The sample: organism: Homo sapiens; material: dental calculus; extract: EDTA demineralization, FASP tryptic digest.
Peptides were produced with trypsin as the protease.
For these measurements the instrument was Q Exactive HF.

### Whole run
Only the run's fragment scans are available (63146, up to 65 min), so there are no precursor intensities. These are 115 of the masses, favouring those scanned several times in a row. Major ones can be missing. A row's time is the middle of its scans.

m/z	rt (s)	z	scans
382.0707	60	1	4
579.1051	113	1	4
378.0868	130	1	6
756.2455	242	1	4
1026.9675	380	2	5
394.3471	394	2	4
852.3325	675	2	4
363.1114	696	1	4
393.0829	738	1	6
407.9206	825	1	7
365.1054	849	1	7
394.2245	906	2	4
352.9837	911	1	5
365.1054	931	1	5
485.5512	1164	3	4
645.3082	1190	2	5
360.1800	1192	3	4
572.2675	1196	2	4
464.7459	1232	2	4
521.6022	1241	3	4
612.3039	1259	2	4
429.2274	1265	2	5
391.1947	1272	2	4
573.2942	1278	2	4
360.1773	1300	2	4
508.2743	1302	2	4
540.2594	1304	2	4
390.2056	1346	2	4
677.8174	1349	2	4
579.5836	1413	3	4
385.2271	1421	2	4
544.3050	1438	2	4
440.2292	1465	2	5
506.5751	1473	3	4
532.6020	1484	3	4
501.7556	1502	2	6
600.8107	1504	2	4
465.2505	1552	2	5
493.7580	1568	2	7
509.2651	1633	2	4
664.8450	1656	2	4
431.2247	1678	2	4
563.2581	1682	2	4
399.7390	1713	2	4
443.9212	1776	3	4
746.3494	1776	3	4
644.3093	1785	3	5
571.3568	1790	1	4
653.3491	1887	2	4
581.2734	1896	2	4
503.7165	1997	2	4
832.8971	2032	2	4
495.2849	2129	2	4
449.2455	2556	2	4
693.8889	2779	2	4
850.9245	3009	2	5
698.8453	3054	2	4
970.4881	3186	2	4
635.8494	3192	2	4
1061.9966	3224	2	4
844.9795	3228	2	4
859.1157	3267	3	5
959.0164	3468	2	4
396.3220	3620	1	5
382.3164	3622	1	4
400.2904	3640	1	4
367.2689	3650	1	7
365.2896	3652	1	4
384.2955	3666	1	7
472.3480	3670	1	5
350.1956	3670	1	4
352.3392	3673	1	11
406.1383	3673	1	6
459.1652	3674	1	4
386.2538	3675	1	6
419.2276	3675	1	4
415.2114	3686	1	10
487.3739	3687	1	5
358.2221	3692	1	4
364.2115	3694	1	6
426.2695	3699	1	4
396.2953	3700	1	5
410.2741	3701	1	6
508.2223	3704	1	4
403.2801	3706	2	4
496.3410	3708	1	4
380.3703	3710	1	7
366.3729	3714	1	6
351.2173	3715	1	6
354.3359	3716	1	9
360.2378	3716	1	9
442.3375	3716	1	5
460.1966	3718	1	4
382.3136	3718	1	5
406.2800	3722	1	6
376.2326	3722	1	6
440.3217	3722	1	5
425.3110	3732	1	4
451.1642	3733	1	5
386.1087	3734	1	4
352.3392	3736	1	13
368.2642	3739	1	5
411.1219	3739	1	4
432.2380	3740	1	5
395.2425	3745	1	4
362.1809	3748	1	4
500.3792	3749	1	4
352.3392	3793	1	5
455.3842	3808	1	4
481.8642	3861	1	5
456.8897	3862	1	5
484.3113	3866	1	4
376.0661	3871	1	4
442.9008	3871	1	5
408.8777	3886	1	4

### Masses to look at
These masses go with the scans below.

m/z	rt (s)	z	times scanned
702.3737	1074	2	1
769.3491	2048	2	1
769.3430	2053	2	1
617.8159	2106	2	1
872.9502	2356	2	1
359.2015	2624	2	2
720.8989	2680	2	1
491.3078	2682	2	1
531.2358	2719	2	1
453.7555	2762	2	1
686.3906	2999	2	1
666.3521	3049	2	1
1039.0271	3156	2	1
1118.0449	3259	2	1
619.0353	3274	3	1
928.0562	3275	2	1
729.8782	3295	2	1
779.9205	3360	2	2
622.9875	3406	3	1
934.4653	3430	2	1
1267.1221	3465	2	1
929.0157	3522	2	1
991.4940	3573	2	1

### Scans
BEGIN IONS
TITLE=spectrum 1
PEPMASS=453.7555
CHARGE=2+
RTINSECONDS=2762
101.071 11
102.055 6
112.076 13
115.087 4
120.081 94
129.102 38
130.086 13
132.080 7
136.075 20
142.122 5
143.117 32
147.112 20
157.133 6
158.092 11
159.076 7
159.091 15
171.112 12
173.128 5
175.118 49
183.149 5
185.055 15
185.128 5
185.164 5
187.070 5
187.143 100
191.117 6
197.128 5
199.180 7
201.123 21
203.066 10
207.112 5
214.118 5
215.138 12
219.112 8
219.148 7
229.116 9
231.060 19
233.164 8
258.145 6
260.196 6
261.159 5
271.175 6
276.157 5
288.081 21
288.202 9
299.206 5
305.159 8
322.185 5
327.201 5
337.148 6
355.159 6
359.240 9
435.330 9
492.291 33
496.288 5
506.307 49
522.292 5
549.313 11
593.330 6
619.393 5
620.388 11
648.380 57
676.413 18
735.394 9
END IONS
Rank 1: TGELFALR
Reliability: 90%
Also possible: none close
Labelled peaks: y1+ at 175.118, y2+ at 288.202, y3+ at 359.240, y4+ at 506.307, y5+ at 619.393, b2+ at 159.076, y1-NH3+ at 158.092, y2-NH3+ at 271.175, E immonium at 102.055, F immonium at 120.081

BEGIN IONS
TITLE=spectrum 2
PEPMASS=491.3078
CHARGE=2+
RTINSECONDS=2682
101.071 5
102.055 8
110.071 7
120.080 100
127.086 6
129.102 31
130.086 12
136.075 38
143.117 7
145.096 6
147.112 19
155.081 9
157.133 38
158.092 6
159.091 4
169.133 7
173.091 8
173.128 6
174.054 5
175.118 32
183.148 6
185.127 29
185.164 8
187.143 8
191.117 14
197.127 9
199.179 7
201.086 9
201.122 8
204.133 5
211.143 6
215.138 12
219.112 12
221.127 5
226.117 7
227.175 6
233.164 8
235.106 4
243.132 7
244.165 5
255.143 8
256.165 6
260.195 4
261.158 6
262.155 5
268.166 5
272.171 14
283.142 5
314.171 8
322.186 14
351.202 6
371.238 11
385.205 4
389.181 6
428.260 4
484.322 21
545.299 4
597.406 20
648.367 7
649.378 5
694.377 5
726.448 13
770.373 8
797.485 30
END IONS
Rank 1: ALAELLVPR
Reliability: 98%
Also possible: none close
Labelled peaks: y1+ at 175.118, y2+ at 272.171, y3+ at 371.238, y4+ at 484.322, y5+ at 597.406, y6+ at 726.448, y7+ at 797.485, b2+ at 185.127, b3+ at 256.165, b4+ at 385.205, y1-NH3+ at 158.092, y2-NH3+ at 255.143, a2+ at 157.133, int LAE at 314.171, E immonium at 102.055

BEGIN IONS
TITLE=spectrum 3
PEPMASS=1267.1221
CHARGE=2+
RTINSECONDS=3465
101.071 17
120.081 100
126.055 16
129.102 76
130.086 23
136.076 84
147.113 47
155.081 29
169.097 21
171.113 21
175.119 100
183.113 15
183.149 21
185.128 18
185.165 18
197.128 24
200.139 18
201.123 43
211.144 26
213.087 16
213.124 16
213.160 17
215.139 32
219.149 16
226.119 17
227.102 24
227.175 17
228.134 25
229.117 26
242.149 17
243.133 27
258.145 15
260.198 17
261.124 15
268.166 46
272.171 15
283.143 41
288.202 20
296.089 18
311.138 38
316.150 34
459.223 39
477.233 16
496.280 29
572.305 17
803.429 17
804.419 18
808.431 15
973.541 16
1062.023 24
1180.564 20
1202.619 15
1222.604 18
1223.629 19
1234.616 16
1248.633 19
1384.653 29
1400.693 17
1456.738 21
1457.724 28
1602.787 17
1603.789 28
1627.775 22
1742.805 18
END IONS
Rank 1: YFVPGLIDGSVGFGGEESAGASFLR as its M+1 isotope
Reliability: 90%
Also possible: none close
Labelled peaks: y1+ at 175.119, y2+ at 288.202, y8+ at 808.431, y12+ at 1180.564, y14+ at 1384.653, y17+ at 1627.775, y18+ at 1742.805, y22++ at 1062.023, b2+ at 311.138, a2+ at 283.143, int PGL at 268.166, int PGLID at 496.280, F immonium at 120.081, Y immonium at 136.076

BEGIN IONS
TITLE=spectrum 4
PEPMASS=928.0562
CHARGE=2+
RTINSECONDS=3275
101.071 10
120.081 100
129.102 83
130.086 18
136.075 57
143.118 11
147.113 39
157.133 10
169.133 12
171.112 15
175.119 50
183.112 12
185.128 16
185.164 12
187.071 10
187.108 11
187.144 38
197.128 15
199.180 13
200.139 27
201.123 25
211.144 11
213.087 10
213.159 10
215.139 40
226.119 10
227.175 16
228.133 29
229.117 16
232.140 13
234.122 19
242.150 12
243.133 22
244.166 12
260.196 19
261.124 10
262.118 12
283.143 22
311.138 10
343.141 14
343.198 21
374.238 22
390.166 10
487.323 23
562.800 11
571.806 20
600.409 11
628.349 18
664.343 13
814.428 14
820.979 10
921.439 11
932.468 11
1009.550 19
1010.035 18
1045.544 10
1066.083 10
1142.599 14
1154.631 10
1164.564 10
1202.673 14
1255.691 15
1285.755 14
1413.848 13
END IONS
Rank 1: TIAGVKEDVTQIILNIK
Reliability: 90%
Also possible: none close
Labelled peaks: y1+ at 147.113, y2+ at 260.196, y3+ at 374.238, y4+ at 487.323, y5+ at 600.409, y11+ at 1285.755, y12+ at 1413.848, y15++ at 820.979, b2+ at 215.139, b4+ at 343.198, b8+ at 814.428, b11+ at 1142.599, b11++ at 571.806, b12+ at 1255.691, b12++ at 628.349, y1-H2O+ at 129.102, y1-NH3+ at 130.086, b2-H2O+ at 197.128, b11-H2O++ at 562.800, a2+ at 187.144, int AGV at 228.133, int IAG at 242.150, Q immonium at 101.071

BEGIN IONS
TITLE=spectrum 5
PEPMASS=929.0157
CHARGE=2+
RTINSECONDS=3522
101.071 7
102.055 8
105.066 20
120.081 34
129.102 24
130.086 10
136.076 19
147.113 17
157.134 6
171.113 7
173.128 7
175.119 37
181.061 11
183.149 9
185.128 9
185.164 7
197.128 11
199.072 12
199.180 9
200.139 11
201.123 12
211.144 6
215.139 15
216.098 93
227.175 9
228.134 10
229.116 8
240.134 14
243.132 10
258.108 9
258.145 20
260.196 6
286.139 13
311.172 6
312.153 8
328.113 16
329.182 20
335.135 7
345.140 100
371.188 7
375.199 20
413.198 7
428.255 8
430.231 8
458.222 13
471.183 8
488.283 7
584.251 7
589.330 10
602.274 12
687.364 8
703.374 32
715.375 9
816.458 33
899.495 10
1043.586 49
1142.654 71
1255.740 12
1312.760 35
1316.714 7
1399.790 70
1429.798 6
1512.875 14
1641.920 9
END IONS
Rank 1: SQEISGIVNLINTIAER
Reliability: 90%
Also possible: none close
Labelled peaks: y1+ at 175.119, y3+ at 375.199, y4+ at 488.283, y5+ at 589.330, y6+ at 703.374, y7+ at 816.458, y9+ at 1043.586, y10+ at 1142.654, y11+ at 1255.740, y12+ at 1312.760, y13+ at 1399.790, y14+ at 1512.875, y15+ at 1641.920, b2+ at 216.098, b3+ at 345.140, b4+ at 458.222, b6+ at 602.274, b2-NH3+ at 199.072, b3-NH3+ at 328.113, a4+ at 430.231, int IA-CO at 157.134, int GI at 171.113, int IS-CO at 173.128, int IA at 185.128, int TI-H2O at 197.128, int LI-CO at 199.180, int NL-CO at 200.139, int IS at 201.123, int TI at 215.139, int LI at 227.175, int NL at 228.134, int ISG-H2O at 240.134, int EI at 243.132, int QE at 258.108, int ISG at 258.145, int INT-H2O at 311.172, int INT at 329.182, Q immonium at 101.071, E immonium at 102.055

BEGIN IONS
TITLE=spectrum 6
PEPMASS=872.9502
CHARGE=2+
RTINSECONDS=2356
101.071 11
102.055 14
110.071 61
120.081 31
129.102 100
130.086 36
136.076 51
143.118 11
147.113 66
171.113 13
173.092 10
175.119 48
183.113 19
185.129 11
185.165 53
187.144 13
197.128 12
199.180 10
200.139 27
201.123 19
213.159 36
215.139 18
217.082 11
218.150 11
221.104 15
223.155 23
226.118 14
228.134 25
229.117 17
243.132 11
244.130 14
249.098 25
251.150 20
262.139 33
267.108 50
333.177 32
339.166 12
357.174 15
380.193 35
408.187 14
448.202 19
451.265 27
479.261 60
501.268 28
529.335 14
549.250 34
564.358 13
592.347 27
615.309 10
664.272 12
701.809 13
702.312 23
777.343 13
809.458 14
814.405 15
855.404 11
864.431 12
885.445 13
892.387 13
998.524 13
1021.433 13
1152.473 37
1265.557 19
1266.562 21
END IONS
Rank 1: QVEYAGVLAGAANPEGAK
Reliability: 95%
Also possible: none close
Labelled peaks: y1+ at 147.113, y2+ at 218.150, y5+ at 501.268, y6+ at 615.309, y9+ at 814.405, y10+ at 885.445, y11+ at 998.524, b2+ at 228.134, b3+ at 357.174, y1-H2O+ at 129.102, y1-NH3+ at 130.086, y2-NH3+ at 201.123, b3-H2O+ at 339.166, a1+ at 101.071, a2+ at 200.139, prec-NH3++ at 864.431, E immonium at 102.055, Y immonium at 136.076

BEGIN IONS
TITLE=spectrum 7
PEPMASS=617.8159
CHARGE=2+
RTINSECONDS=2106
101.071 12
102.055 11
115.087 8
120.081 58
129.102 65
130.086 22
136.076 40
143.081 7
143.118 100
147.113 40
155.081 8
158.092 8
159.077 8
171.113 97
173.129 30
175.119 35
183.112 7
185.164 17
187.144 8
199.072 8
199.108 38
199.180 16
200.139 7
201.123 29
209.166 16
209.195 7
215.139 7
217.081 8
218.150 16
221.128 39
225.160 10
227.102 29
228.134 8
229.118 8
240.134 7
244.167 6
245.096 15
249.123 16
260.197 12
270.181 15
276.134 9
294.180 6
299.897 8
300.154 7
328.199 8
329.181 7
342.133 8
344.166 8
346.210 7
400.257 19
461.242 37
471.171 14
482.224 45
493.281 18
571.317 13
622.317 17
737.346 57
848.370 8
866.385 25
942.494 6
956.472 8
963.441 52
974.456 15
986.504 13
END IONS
Rank 1: GIVPEDEFQAK as its M+2 isotope
Reliability: 99%
Also possible: none close
Labelled peaks: y1+ at 147.113, y2+ at 218.150, y3+ at 346.210, y4+ at 493.281, y5+ at 622.317, y6+ at 737.346, y7+ at 866.385, y8+ at 963.441, y8++ at 482.224, b2+ at 171.113, b3+ at 270.181, y1-H2O+ at 129.102, y1-NH3+ at 130.086, y2-H2O+ at 200.139, y2-NH3+ at 201.123, y3-H2O+ at 328.199, y3-NH3+ at 329.181, a2+ at 143.118, int PE-CO at 199.108, int PE at 227.102, int FQ at 276.134, int PEDE at 471.171, Q immonium at 101.071, E immonium at 102.055, F immonium at 120.081

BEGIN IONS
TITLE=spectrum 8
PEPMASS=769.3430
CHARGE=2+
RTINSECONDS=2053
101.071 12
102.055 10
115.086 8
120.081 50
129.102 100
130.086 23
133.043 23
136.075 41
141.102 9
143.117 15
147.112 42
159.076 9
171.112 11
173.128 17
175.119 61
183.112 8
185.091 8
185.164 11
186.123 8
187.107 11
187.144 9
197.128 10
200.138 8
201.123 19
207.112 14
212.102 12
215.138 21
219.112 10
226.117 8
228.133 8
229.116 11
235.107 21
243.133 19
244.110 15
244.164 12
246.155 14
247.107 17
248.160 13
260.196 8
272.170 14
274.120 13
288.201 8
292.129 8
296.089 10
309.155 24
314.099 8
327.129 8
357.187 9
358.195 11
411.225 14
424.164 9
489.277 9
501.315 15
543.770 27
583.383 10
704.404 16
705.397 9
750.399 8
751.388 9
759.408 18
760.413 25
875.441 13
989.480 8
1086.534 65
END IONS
Rank 1: FSGC(cam)PNDC(cam)VAAIAR
Reliability: 90%
Also possible: none close
Labelled peaks: y1+ at 175.119, y2+ at 246.155, y5+ at 501.315, y7+ at 760.413, y8+ at 875.441, y9+ at 989.480, y10+ at 1086.534, y10++ at 543.770, b2+ at 235.107, b3+ at 292.129, b3-H2O+ at 274.120, a2+ at 207.112, int PND at 327.129, F immonium at 120.081, C(cam) immonium at 133.043

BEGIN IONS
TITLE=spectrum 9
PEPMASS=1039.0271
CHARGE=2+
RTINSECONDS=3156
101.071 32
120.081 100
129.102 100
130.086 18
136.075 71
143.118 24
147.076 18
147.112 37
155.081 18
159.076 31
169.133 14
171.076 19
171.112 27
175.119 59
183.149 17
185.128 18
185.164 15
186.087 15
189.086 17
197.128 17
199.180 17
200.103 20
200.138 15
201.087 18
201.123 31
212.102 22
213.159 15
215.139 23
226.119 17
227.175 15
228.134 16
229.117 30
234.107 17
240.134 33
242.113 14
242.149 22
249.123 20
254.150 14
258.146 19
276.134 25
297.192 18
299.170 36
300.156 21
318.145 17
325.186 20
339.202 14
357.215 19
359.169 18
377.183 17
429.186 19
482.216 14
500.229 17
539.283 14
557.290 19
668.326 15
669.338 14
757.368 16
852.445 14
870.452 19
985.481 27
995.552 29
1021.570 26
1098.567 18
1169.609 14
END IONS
Rank 1: EKVEAEALDIAQGIQFTSAG
Reliability: 99%
Also possible: none close
Labelled peaks: y2+ at 147.076, y3+ at 234.107, y5+ at 482.216, b2+ at 258.146, b3+ at 357.215, b5+ at 557.290, b7+ at 757.368, b8+ at 870.452, b9+ at 985.481, b10+ at 1098.567, b11+ at 1169.609, b2-H2O+ at 240.134, b3-H2O+ at 339.202, b5-H2O+ at 539.283, b6-H2O+ at 668.326, b8-H2O+ at 852.445, b13-NH3++ at 669.338, int QGI at 299.170, int VEA at 300.156, int QFT-H2O at 359.169, int QFT at 377.183, Q immonium at 101.071, F immonium at 120.081

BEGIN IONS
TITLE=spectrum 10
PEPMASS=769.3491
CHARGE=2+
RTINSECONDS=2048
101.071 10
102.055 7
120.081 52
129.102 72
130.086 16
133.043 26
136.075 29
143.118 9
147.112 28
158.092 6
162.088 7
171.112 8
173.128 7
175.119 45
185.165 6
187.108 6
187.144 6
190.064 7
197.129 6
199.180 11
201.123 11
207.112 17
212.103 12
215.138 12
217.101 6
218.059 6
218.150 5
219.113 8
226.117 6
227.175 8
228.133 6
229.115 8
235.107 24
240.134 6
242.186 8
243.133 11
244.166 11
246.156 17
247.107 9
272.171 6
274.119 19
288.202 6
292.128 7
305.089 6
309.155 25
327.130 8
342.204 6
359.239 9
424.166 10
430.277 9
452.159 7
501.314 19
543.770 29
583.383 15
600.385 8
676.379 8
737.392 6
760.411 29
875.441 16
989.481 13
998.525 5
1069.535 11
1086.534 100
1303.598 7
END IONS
Same precursor as scan 8 and at about the same time. Shared peaks include scan 8's y1+, y2+, y5+, y7+, y8+, y9+, y10+ and y10++.
Rank 1: FSGC(cam)PNDC(cam)VAAIAR
Reliability: 99%
Also possible: none close
Labelled peaks: y1+ at 175.119, y2+ at 246.156, y3+ at 359.239, y4+ at 430.277, y5+ at 501.314, y6+ at 600.385, y7+ at 760.411, y8+ at 875.441, y9+ at 989.481, y10+ at 1086.534, y10++ at 543.770, b2+ at 235.107, b3+ at 292.128, b4+ at 452.159, y1-NH3+ at 158.092, b3-H2O+ at 274.119, a2+ at 207.112, a4+ at 424.166, int VA-CO at 143.118, int VA at 171.112, int GC(cam)-CO at 190.064, int PN at 212.103, int GC(cam) at 218.059, int SGC(cam) at 305.089, int PND at 327.130, F immonium at 120.081, C(cam) immonium at 133.043

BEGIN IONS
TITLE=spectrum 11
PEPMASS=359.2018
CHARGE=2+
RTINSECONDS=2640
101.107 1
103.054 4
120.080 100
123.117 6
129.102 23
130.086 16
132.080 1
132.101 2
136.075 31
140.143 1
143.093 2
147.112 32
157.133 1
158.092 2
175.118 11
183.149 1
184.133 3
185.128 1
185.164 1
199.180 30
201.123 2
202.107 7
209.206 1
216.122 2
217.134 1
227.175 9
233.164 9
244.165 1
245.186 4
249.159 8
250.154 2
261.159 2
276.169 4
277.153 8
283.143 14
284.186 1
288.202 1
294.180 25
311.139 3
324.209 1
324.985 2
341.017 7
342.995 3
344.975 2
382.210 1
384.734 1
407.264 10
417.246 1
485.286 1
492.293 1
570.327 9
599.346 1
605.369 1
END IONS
Rank 1: no reliable match

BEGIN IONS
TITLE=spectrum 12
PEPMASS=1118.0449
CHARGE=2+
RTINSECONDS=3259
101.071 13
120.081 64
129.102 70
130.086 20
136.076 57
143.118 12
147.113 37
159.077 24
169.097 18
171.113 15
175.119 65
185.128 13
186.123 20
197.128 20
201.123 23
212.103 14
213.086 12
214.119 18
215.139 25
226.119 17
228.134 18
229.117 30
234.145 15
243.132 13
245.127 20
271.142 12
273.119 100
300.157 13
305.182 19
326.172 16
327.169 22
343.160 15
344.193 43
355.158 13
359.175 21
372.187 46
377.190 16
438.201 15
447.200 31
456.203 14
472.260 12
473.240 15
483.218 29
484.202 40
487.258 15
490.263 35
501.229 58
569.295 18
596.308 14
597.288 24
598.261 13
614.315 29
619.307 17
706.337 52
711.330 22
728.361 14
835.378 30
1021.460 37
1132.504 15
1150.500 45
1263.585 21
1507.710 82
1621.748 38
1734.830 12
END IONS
Rank 1: TGNVEINPFIEWESEGQASK
Reliability: 90%
Also possible: none close
Labelled peaks: y1+ at 147.113, y2+ at 234.145, y3+ at 305.182, y5+ at 490.263, y6+ at 619.307, y7+ at 706.337, y8+ at 835.378, y9+ at 1021.460, y10+ at 1150.500, y11+ at 1263.585, y13+ at 1507.710, y14+ at 1621.748, y15+ at 1734.830, b2+ at 159.077, b3+ at 273.119, b4+ at 372.187, b5+ at 501.229, b6+ at 614.315, b7+ at 728.361, y1-H2O+ at 129.102, y1-NH3+ at 130.086, y5-NH3+ at 473.240, b4-NH3+ at 355.158, b5-H2O+ at 483.218, b5-NH3+ at 484.202, b6-H2O+ at 596.308, b6-NH3+ at 597.288, b7-NH3+ at 711.330, a3+ at 245.127, a4+ at 344.193, int NV-CO at 186.123, int VE-CO at 201.123, int NP at 212.103, int NV at 214.119, int EI-CO at 215.139, int IN at 228.134, int VE at 229.117, int EI at 243.132, int GNV at 271.142, int NVE at 343.160, int PFIE at 487.258, Q immonium at 101.071, F immonium at 120.081

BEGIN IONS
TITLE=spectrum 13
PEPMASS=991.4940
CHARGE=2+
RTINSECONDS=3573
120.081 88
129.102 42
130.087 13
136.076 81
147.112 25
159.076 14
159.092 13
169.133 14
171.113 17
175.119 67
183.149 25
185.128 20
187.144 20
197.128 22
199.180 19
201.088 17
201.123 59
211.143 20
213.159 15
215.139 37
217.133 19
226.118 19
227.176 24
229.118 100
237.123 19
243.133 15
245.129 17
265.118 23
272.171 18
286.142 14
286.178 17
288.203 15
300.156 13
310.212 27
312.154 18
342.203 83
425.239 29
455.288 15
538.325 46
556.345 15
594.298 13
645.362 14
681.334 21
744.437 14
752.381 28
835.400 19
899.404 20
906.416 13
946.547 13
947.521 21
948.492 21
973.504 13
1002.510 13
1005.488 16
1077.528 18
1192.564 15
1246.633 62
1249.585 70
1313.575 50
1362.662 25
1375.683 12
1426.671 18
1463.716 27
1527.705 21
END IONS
Rank 1: DILLTIGDEIMSSANSFR
Reliability: 99%
Also possible: none close
Labelled peaks: y1+ at 175.119, y5+ at 594.298, y6+ at 681.334, y8+ at 899.404, y12+ at 1313.575, y13+ at 1426.671, y14+ at 1527.705, b2+ at 229.118, b3+ at 342.203, b4+ at 455.288, b5-H2O+ at 538.325, a2+ at 201.123, int IGD at 286.142, F immonium at 120.081

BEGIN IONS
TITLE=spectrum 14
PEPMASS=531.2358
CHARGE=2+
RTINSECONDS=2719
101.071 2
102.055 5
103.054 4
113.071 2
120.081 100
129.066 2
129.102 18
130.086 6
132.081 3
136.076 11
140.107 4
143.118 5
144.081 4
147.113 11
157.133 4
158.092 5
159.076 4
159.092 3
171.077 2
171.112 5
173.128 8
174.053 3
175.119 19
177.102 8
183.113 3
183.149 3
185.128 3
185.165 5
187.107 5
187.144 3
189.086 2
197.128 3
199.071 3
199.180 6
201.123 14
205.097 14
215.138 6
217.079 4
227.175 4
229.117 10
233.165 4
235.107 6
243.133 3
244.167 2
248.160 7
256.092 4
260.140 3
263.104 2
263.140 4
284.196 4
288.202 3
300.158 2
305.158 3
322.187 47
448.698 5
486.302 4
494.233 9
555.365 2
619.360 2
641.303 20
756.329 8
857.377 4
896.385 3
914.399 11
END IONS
Rank 1: FGTDFGDFR
Reliability: 99%
Also possible: none close
Labelled peaks: y1+ at 175.119, y2+ at 322.187, y4+ at 494.233, y5+ at 641.303, y6+ at 756.329, y7+ at 857.377, y8+ at 914.399, b2+ at 205.097, y1-NH3+ at 158.092, y2-NH3+ at 305.158, y8-H2O+ at 896.385, y8-H2O++ at 448.698, a2+ at 177.102, int GT at 159.076, int TD-CO at 189.086, int TD-H2O at 199.071, int TD at 217.079, int DF-CO at 235.107, int DF at 263.104, F immonium at 120.081

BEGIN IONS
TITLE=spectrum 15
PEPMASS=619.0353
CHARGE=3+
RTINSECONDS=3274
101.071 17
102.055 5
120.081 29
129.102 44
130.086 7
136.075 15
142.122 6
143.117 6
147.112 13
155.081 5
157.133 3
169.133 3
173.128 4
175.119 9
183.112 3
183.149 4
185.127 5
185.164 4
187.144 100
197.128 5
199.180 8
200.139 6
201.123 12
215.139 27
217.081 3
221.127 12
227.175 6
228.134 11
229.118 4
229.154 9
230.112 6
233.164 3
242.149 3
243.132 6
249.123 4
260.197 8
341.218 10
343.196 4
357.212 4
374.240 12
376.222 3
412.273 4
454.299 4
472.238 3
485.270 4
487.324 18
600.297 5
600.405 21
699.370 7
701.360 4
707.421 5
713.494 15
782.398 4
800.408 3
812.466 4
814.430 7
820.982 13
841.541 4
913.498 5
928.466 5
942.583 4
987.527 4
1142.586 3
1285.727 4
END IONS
Same neutral mass as scan 4, in a different charge state and at about the same time. The peaks in common include scan 4's b11+, y1+, y2+, y3+, y4+, y5+, y11+ and y15++.
Rank 1: TIAGVKEDVTQIILNIK
Reliability: 99%
Also possible: none close
Labelled peaks: y1+ at 147.112, y2+ at 260.197, y3+ at 374.240, y4+ at 487.324, y5+ at 600.405, y6+ at 713.494, y7+ at 841.541, y8+ at 942.583, y11+ at 1285.727, y12++ at 707.421, y15++ at 820.982, b2+ at 215.139, b4+ at 343.196, b8+ at 814.430, b9+ at 913.498, b11+ at 1142.586, y1-H2O+ at 129.102, y1-NH3+ at 130.086, y3-NH3+ at 357.212, y15-NH3++ at 812.466, b2-H2O+ at 197.128, a2+ at 187.144, int IA-CO at 157.133, int VT-CO at 173.128, int VT-H2O at 183.112, int IA at 185.127, int II-CO at 199.180, int LN-CO at 200.139, int VT at 201.123, int II at 227.175, int LN at 228.134, int TQ at 230.112, int QI at 242.149, int ILN at 341.218, int IILN at 454.299, int VKED at 472.238, Q immonium at 101.071, E immonium at 102.055

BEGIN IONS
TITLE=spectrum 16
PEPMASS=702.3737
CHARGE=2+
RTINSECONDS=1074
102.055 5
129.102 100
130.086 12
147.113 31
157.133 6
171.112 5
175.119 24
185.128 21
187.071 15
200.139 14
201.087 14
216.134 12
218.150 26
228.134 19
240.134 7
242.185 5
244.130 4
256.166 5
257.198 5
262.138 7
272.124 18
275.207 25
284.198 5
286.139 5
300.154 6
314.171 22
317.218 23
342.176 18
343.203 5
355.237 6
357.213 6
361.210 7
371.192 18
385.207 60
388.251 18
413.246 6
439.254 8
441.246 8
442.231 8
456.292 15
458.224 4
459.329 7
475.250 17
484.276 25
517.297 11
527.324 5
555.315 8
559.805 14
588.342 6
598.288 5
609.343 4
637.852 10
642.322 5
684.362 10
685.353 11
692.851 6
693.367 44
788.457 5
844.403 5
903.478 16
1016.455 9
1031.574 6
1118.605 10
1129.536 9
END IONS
Rank 1: EGVSKDEAEAIKK
Reliability: 99%
Also possible: none close
Labelled peaks: y1+ at 147.113, y2+ at 275.207, y4+ at 459.329, y7+ at 788.457, y8+ at 903.478, y9+ at 1031.574, y10+ at 1118.605, y10++ at 559.805, y11++ at 609.343, y12++ at 637.852, b2+ at 187.071, b3+ at 286.139, b10+ at 1016.455, b11+ at 1129.536, y1-H2O+ at 129.102, y1-NH3+ at 130.086, y2-H2O+ at 257.198, b6-H2O+ at 598.288, a1+ at 102.055, prec-H2O++ at 693.367, int GVS at 244.130, int AEA at 272.124, int EAI at 314.171, int AEAI at 385.207

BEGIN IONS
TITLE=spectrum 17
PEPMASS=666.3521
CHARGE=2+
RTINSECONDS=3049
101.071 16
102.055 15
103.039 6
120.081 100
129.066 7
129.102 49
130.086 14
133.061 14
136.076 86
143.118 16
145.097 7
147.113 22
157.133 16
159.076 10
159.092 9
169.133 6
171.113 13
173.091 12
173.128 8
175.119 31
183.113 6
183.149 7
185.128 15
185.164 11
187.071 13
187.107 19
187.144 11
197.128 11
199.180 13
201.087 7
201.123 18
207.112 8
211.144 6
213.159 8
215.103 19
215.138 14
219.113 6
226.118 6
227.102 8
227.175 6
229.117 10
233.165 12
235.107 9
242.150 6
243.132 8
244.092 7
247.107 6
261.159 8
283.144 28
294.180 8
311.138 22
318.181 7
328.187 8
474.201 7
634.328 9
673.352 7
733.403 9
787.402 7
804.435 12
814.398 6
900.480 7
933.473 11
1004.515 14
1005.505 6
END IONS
Rank 1: DVLAEAVTWTAR
Reliability: 95%
Also possible: none close
Labelled peaks: y1+ at 175.119, y5+ at 634.328, y6+ at 733.403, y7+ at 804.435, y8+ at 933.473, y9+ at 1004.515, b2+ at 215.103, b3+ at 328.187, y7-NH3+ at 787.402, a2+ at 187.107, E immonium at 102.055, W immonium at 159.092

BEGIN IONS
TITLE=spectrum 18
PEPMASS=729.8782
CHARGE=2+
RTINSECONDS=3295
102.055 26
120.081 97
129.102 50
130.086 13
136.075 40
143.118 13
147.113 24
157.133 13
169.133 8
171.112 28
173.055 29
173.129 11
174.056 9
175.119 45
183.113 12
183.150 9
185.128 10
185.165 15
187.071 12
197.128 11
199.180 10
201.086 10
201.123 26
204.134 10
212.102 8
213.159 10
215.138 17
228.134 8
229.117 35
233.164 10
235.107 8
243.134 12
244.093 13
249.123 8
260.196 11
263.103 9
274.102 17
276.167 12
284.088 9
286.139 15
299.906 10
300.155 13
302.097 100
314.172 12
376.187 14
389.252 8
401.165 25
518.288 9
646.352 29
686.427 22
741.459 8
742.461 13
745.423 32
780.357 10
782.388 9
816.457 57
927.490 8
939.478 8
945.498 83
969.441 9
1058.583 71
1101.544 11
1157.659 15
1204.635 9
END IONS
Rank 1: DGEVLEAVQELTR
Reliability: 99%
Also possible: none close
Labelled peaks: y1+ at 175.119, y2+ at 276.167, y3+ at 389.252, y4+ at 518.288, y5+ at 646.352, y6+ at 745.423, y7+ at 816.457, y8+ at 945.498, y9+ at 1058.583, y10+ at 1157.659, b2+ at 173.055, b3+ at 302.097, b4+ at 401.165, y8-H2O+ at 927.490, b3-H2O+ at 284.088, a3+ at 274.102, int AV-CO at 143.118, int AV at 171.112, int VL-CO at 185.165, int GE at 187.071, int LT-H2O at 197.128, int EA at 201.086, int EV-CO at 201.123, int VL at 213.159, int LT at 215.138, int VQ at 228.134, int EV at 229.117, int LE at 243.134, int GEV at 286.139, int EAV at 300.155, int LEA at 314.172, E immonium at 102.055

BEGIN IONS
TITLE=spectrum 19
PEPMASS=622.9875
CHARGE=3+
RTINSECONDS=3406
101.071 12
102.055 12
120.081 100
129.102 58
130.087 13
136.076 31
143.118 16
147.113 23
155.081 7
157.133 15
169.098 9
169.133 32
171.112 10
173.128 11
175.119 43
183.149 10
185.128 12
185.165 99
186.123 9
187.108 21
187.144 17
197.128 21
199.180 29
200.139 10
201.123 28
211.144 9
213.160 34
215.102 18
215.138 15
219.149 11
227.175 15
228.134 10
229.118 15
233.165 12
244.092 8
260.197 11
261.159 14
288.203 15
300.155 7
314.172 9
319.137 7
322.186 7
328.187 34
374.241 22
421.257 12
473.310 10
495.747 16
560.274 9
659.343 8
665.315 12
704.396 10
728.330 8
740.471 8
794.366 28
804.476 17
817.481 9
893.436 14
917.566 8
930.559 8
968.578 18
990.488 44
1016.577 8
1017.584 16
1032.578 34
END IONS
Rank 1: FAQNGFLVPVEEDVFR
Reliability: 90%
Also possible: none close
Labelled peaks: y1+ at 175.119, y2+ at 322.186, y3+ at 421.257, y6+ at 794.366, y7+ at 893.436, y8+ at 990.488, y8++ at 495.747, int NGF at 319.137, Q immonium at 101.071, E immonium at 102.055, F immonium at 120.081

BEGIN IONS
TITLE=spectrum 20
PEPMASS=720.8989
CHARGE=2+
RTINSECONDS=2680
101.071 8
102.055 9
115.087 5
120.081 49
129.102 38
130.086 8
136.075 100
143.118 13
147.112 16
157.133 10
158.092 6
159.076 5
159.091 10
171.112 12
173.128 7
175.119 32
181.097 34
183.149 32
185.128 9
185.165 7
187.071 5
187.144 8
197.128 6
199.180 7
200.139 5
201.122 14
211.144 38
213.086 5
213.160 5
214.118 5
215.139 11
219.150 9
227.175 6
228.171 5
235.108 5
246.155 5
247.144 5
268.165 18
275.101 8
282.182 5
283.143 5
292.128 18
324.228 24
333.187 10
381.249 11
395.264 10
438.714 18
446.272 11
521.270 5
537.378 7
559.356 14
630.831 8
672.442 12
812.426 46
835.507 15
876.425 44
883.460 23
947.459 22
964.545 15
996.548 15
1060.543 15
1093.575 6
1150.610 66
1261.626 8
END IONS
Rank 1: GLPLLAPM(ox)SEIAGR
Reliability: 85%
Also possible: something unlisted (15%)
Labelled peaks: y1+ at 175.119, y8+ at 876.425, y8++ at 438.714, y9+ at 947.459, y10+ at 1060.543, b2+ at 171.112, b3+ at 268.165, b4+ at 381.249, y1-NH3+ at 158.092, y8-CH4SO+ at 812.426, y9-CH4SO+ at 883.460, y10-CH4SO+ at 996.548, a2+ at 143.118, E immonium at 102.055

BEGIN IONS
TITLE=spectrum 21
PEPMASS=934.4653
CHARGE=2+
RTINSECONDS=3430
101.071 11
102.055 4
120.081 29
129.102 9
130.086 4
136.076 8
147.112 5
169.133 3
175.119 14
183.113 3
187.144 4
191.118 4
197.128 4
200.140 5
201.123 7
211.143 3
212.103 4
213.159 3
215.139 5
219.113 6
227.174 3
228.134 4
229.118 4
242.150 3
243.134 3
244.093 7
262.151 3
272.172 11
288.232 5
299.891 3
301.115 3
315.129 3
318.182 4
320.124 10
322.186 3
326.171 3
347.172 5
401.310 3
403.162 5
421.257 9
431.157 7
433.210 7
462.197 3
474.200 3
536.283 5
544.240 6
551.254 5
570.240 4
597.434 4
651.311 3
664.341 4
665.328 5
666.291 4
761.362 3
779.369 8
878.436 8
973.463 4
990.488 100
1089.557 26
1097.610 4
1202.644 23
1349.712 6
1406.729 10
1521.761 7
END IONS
Against scan 19, the neutral mass is about 0.98 Da heavier. Shared peaks include scan 19's y1+, y2+, y3+ and y8+.
Rank 1: FAQN(deam)GFLVPVEEDVFR
Reliability: 99%
Also possible: none close
Labelled peaks: y1+ at 175.119, y2+ at 322.186, y3+ at 421.257, y4+ at 536.283, y5+ at 665.328, y8+ at 990.488, y9+ at 1089.557, y10+ at 1202.644, y11+ at 1349.712, y12+ at 1406.729, y13+ at 1521.761, b2+ at 219.113, b3+ at 347.172, b4+ at 462.197, b6+ at 666.291, b7+ at 779.369, b8+ at 878.436, y8-NH3+ at 973.463, b7-H2O+ at 761.362, a2+ at 191.118, int VP-CO at 169.133, int VP at 197.128, int VE-CO at 201.123, int LV at 213.159, int VE at 229.118, int QN(deam) at 244.093, int QN(deam)G at 301.115, int AQN(deam) at 315.129, int GFL at 318.182, int N(deam)GF at 320.124, int PVE at 326.171, int N(deam)GFL at 433.210, int PVEED at 570.240, Q immonium at 101.071, E immonium at 102.055, F immonium at 120.081

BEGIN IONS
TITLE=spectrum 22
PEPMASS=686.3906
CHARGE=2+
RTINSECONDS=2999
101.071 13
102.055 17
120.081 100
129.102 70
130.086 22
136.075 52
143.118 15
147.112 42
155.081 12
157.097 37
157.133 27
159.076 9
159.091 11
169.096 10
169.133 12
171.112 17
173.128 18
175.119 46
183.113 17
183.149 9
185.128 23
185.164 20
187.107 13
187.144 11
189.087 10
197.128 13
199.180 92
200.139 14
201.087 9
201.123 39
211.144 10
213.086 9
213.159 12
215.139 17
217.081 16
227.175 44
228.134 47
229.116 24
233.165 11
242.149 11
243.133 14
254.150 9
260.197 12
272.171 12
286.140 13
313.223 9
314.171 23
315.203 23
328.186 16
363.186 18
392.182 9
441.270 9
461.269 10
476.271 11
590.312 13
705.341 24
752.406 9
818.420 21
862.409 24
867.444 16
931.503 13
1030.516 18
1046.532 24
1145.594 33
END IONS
Rank 1: LIVDLIN(deam)EGGISK
Reliability: 98%
Also possible: none close
Labelled peaks: y1+ at 147.112, y5+ at 461.269, y6+ at 590.312, y7+ at 705.341, y8+ at 818.420, y9+ at 931.503, y10+ at 1046.532, y11+ at 1145.594, b2+ at 227.175, b4+ at 441.270, y1-H2O+ at 129.102, y1-NH3+ at 130.086, a2+ at 199.180, int GGI at 228.134, int IVD at 328.186, E immonium at 102.055

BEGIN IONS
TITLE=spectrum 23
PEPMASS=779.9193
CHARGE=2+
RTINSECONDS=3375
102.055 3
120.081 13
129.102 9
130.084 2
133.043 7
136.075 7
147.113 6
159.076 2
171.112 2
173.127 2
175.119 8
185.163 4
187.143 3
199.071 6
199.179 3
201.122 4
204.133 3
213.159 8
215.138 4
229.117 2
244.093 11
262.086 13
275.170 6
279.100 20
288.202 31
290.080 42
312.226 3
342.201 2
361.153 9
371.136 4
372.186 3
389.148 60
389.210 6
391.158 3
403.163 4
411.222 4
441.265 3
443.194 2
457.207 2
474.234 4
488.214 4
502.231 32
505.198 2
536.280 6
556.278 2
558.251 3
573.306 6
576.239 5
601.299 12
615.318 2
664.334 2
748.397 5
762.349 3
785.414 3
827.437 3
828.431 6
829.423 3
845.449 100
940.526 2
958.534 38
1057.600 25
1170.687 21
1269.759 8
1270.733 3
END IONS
Rank 1: C(cam)EVLVIPPFTDLR
Reliability: 99%
Also possible: none close
Labelled peaks: y1+ at 175.119, y2+ at 288.202, y6+ at 748.397, y7+ at 845.449, y8+ at 958.534, y9+ at 1057.600, y10+ at 1170.687, y11+ at 1269.759, b2+ at 290.080, b3+ at 389.148, b4+ at 502.231, b5+ at 601.299, y7-H2O+ at 827.437, y7-NH3+ at 828.431, y8-H2O+ at 940.526, b3-H2O+ at 371.136, a1+ at 133.043, a2+ at 262.086, a3+ at 361.153, a4+ at 474.234, a5+ at 573.306, int VL-CO at 185.163, int EV-CO at 201.122, int VL at 213.159, int EV at 229.117, int VLV at 312.226, int EVL at 342.201, int PPFTD at 558.251, E immonium at 102.055, F immonium at 120.081

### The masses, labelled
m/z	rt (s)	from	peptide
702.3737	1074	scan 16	EGVSKDEAEAIKK
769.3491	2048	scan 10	FSGC(cam)PNDC(cam)VAAIAR
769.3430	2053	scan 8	FSGC(cam)PNDC(cam)VAAIAR
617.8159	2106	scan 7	GIVPEDEFQAK as its M+2 isotope
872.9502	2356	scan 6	QVEYAGVLAGAANPEGAK
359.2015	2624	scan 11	not assigned
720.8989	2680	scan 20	GLPLLAPM(ox)SEIAGR
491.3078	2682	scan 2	ALAELLVPR
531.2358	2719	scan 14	FGTDFGDFR
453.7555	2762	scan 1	TGELFALR
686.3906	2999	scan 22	LIVDLIN(deam)EGGISK
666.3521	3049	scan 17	DVLAEAVTWTAR
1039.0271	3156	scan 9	EKVEAEALDIAQGIQFTSAG
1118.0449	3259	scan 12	TGNVEINPFIEWESEGQASK
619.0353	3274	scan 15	TIAGVKEDVTQIILNIK
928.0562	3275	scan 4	TIAGVKEDVTQIILNIK
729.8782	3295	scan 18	DGEVLEAVQELTR
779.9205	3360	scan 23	C(cam)EVLVIPPFTDLR
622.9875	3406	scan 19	FAQNGFLVPVEEDVFR
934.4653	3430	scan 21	FAQN(deam)GFLVPVEEDVFR
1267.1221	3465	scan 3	YFVPGLIDGSVGFGGEESAGASFLR as its M+1 isotope
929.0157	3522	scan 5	SQEISGIVNLINTIAER
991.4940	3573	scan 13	DILLTIGDEIMSSANSFR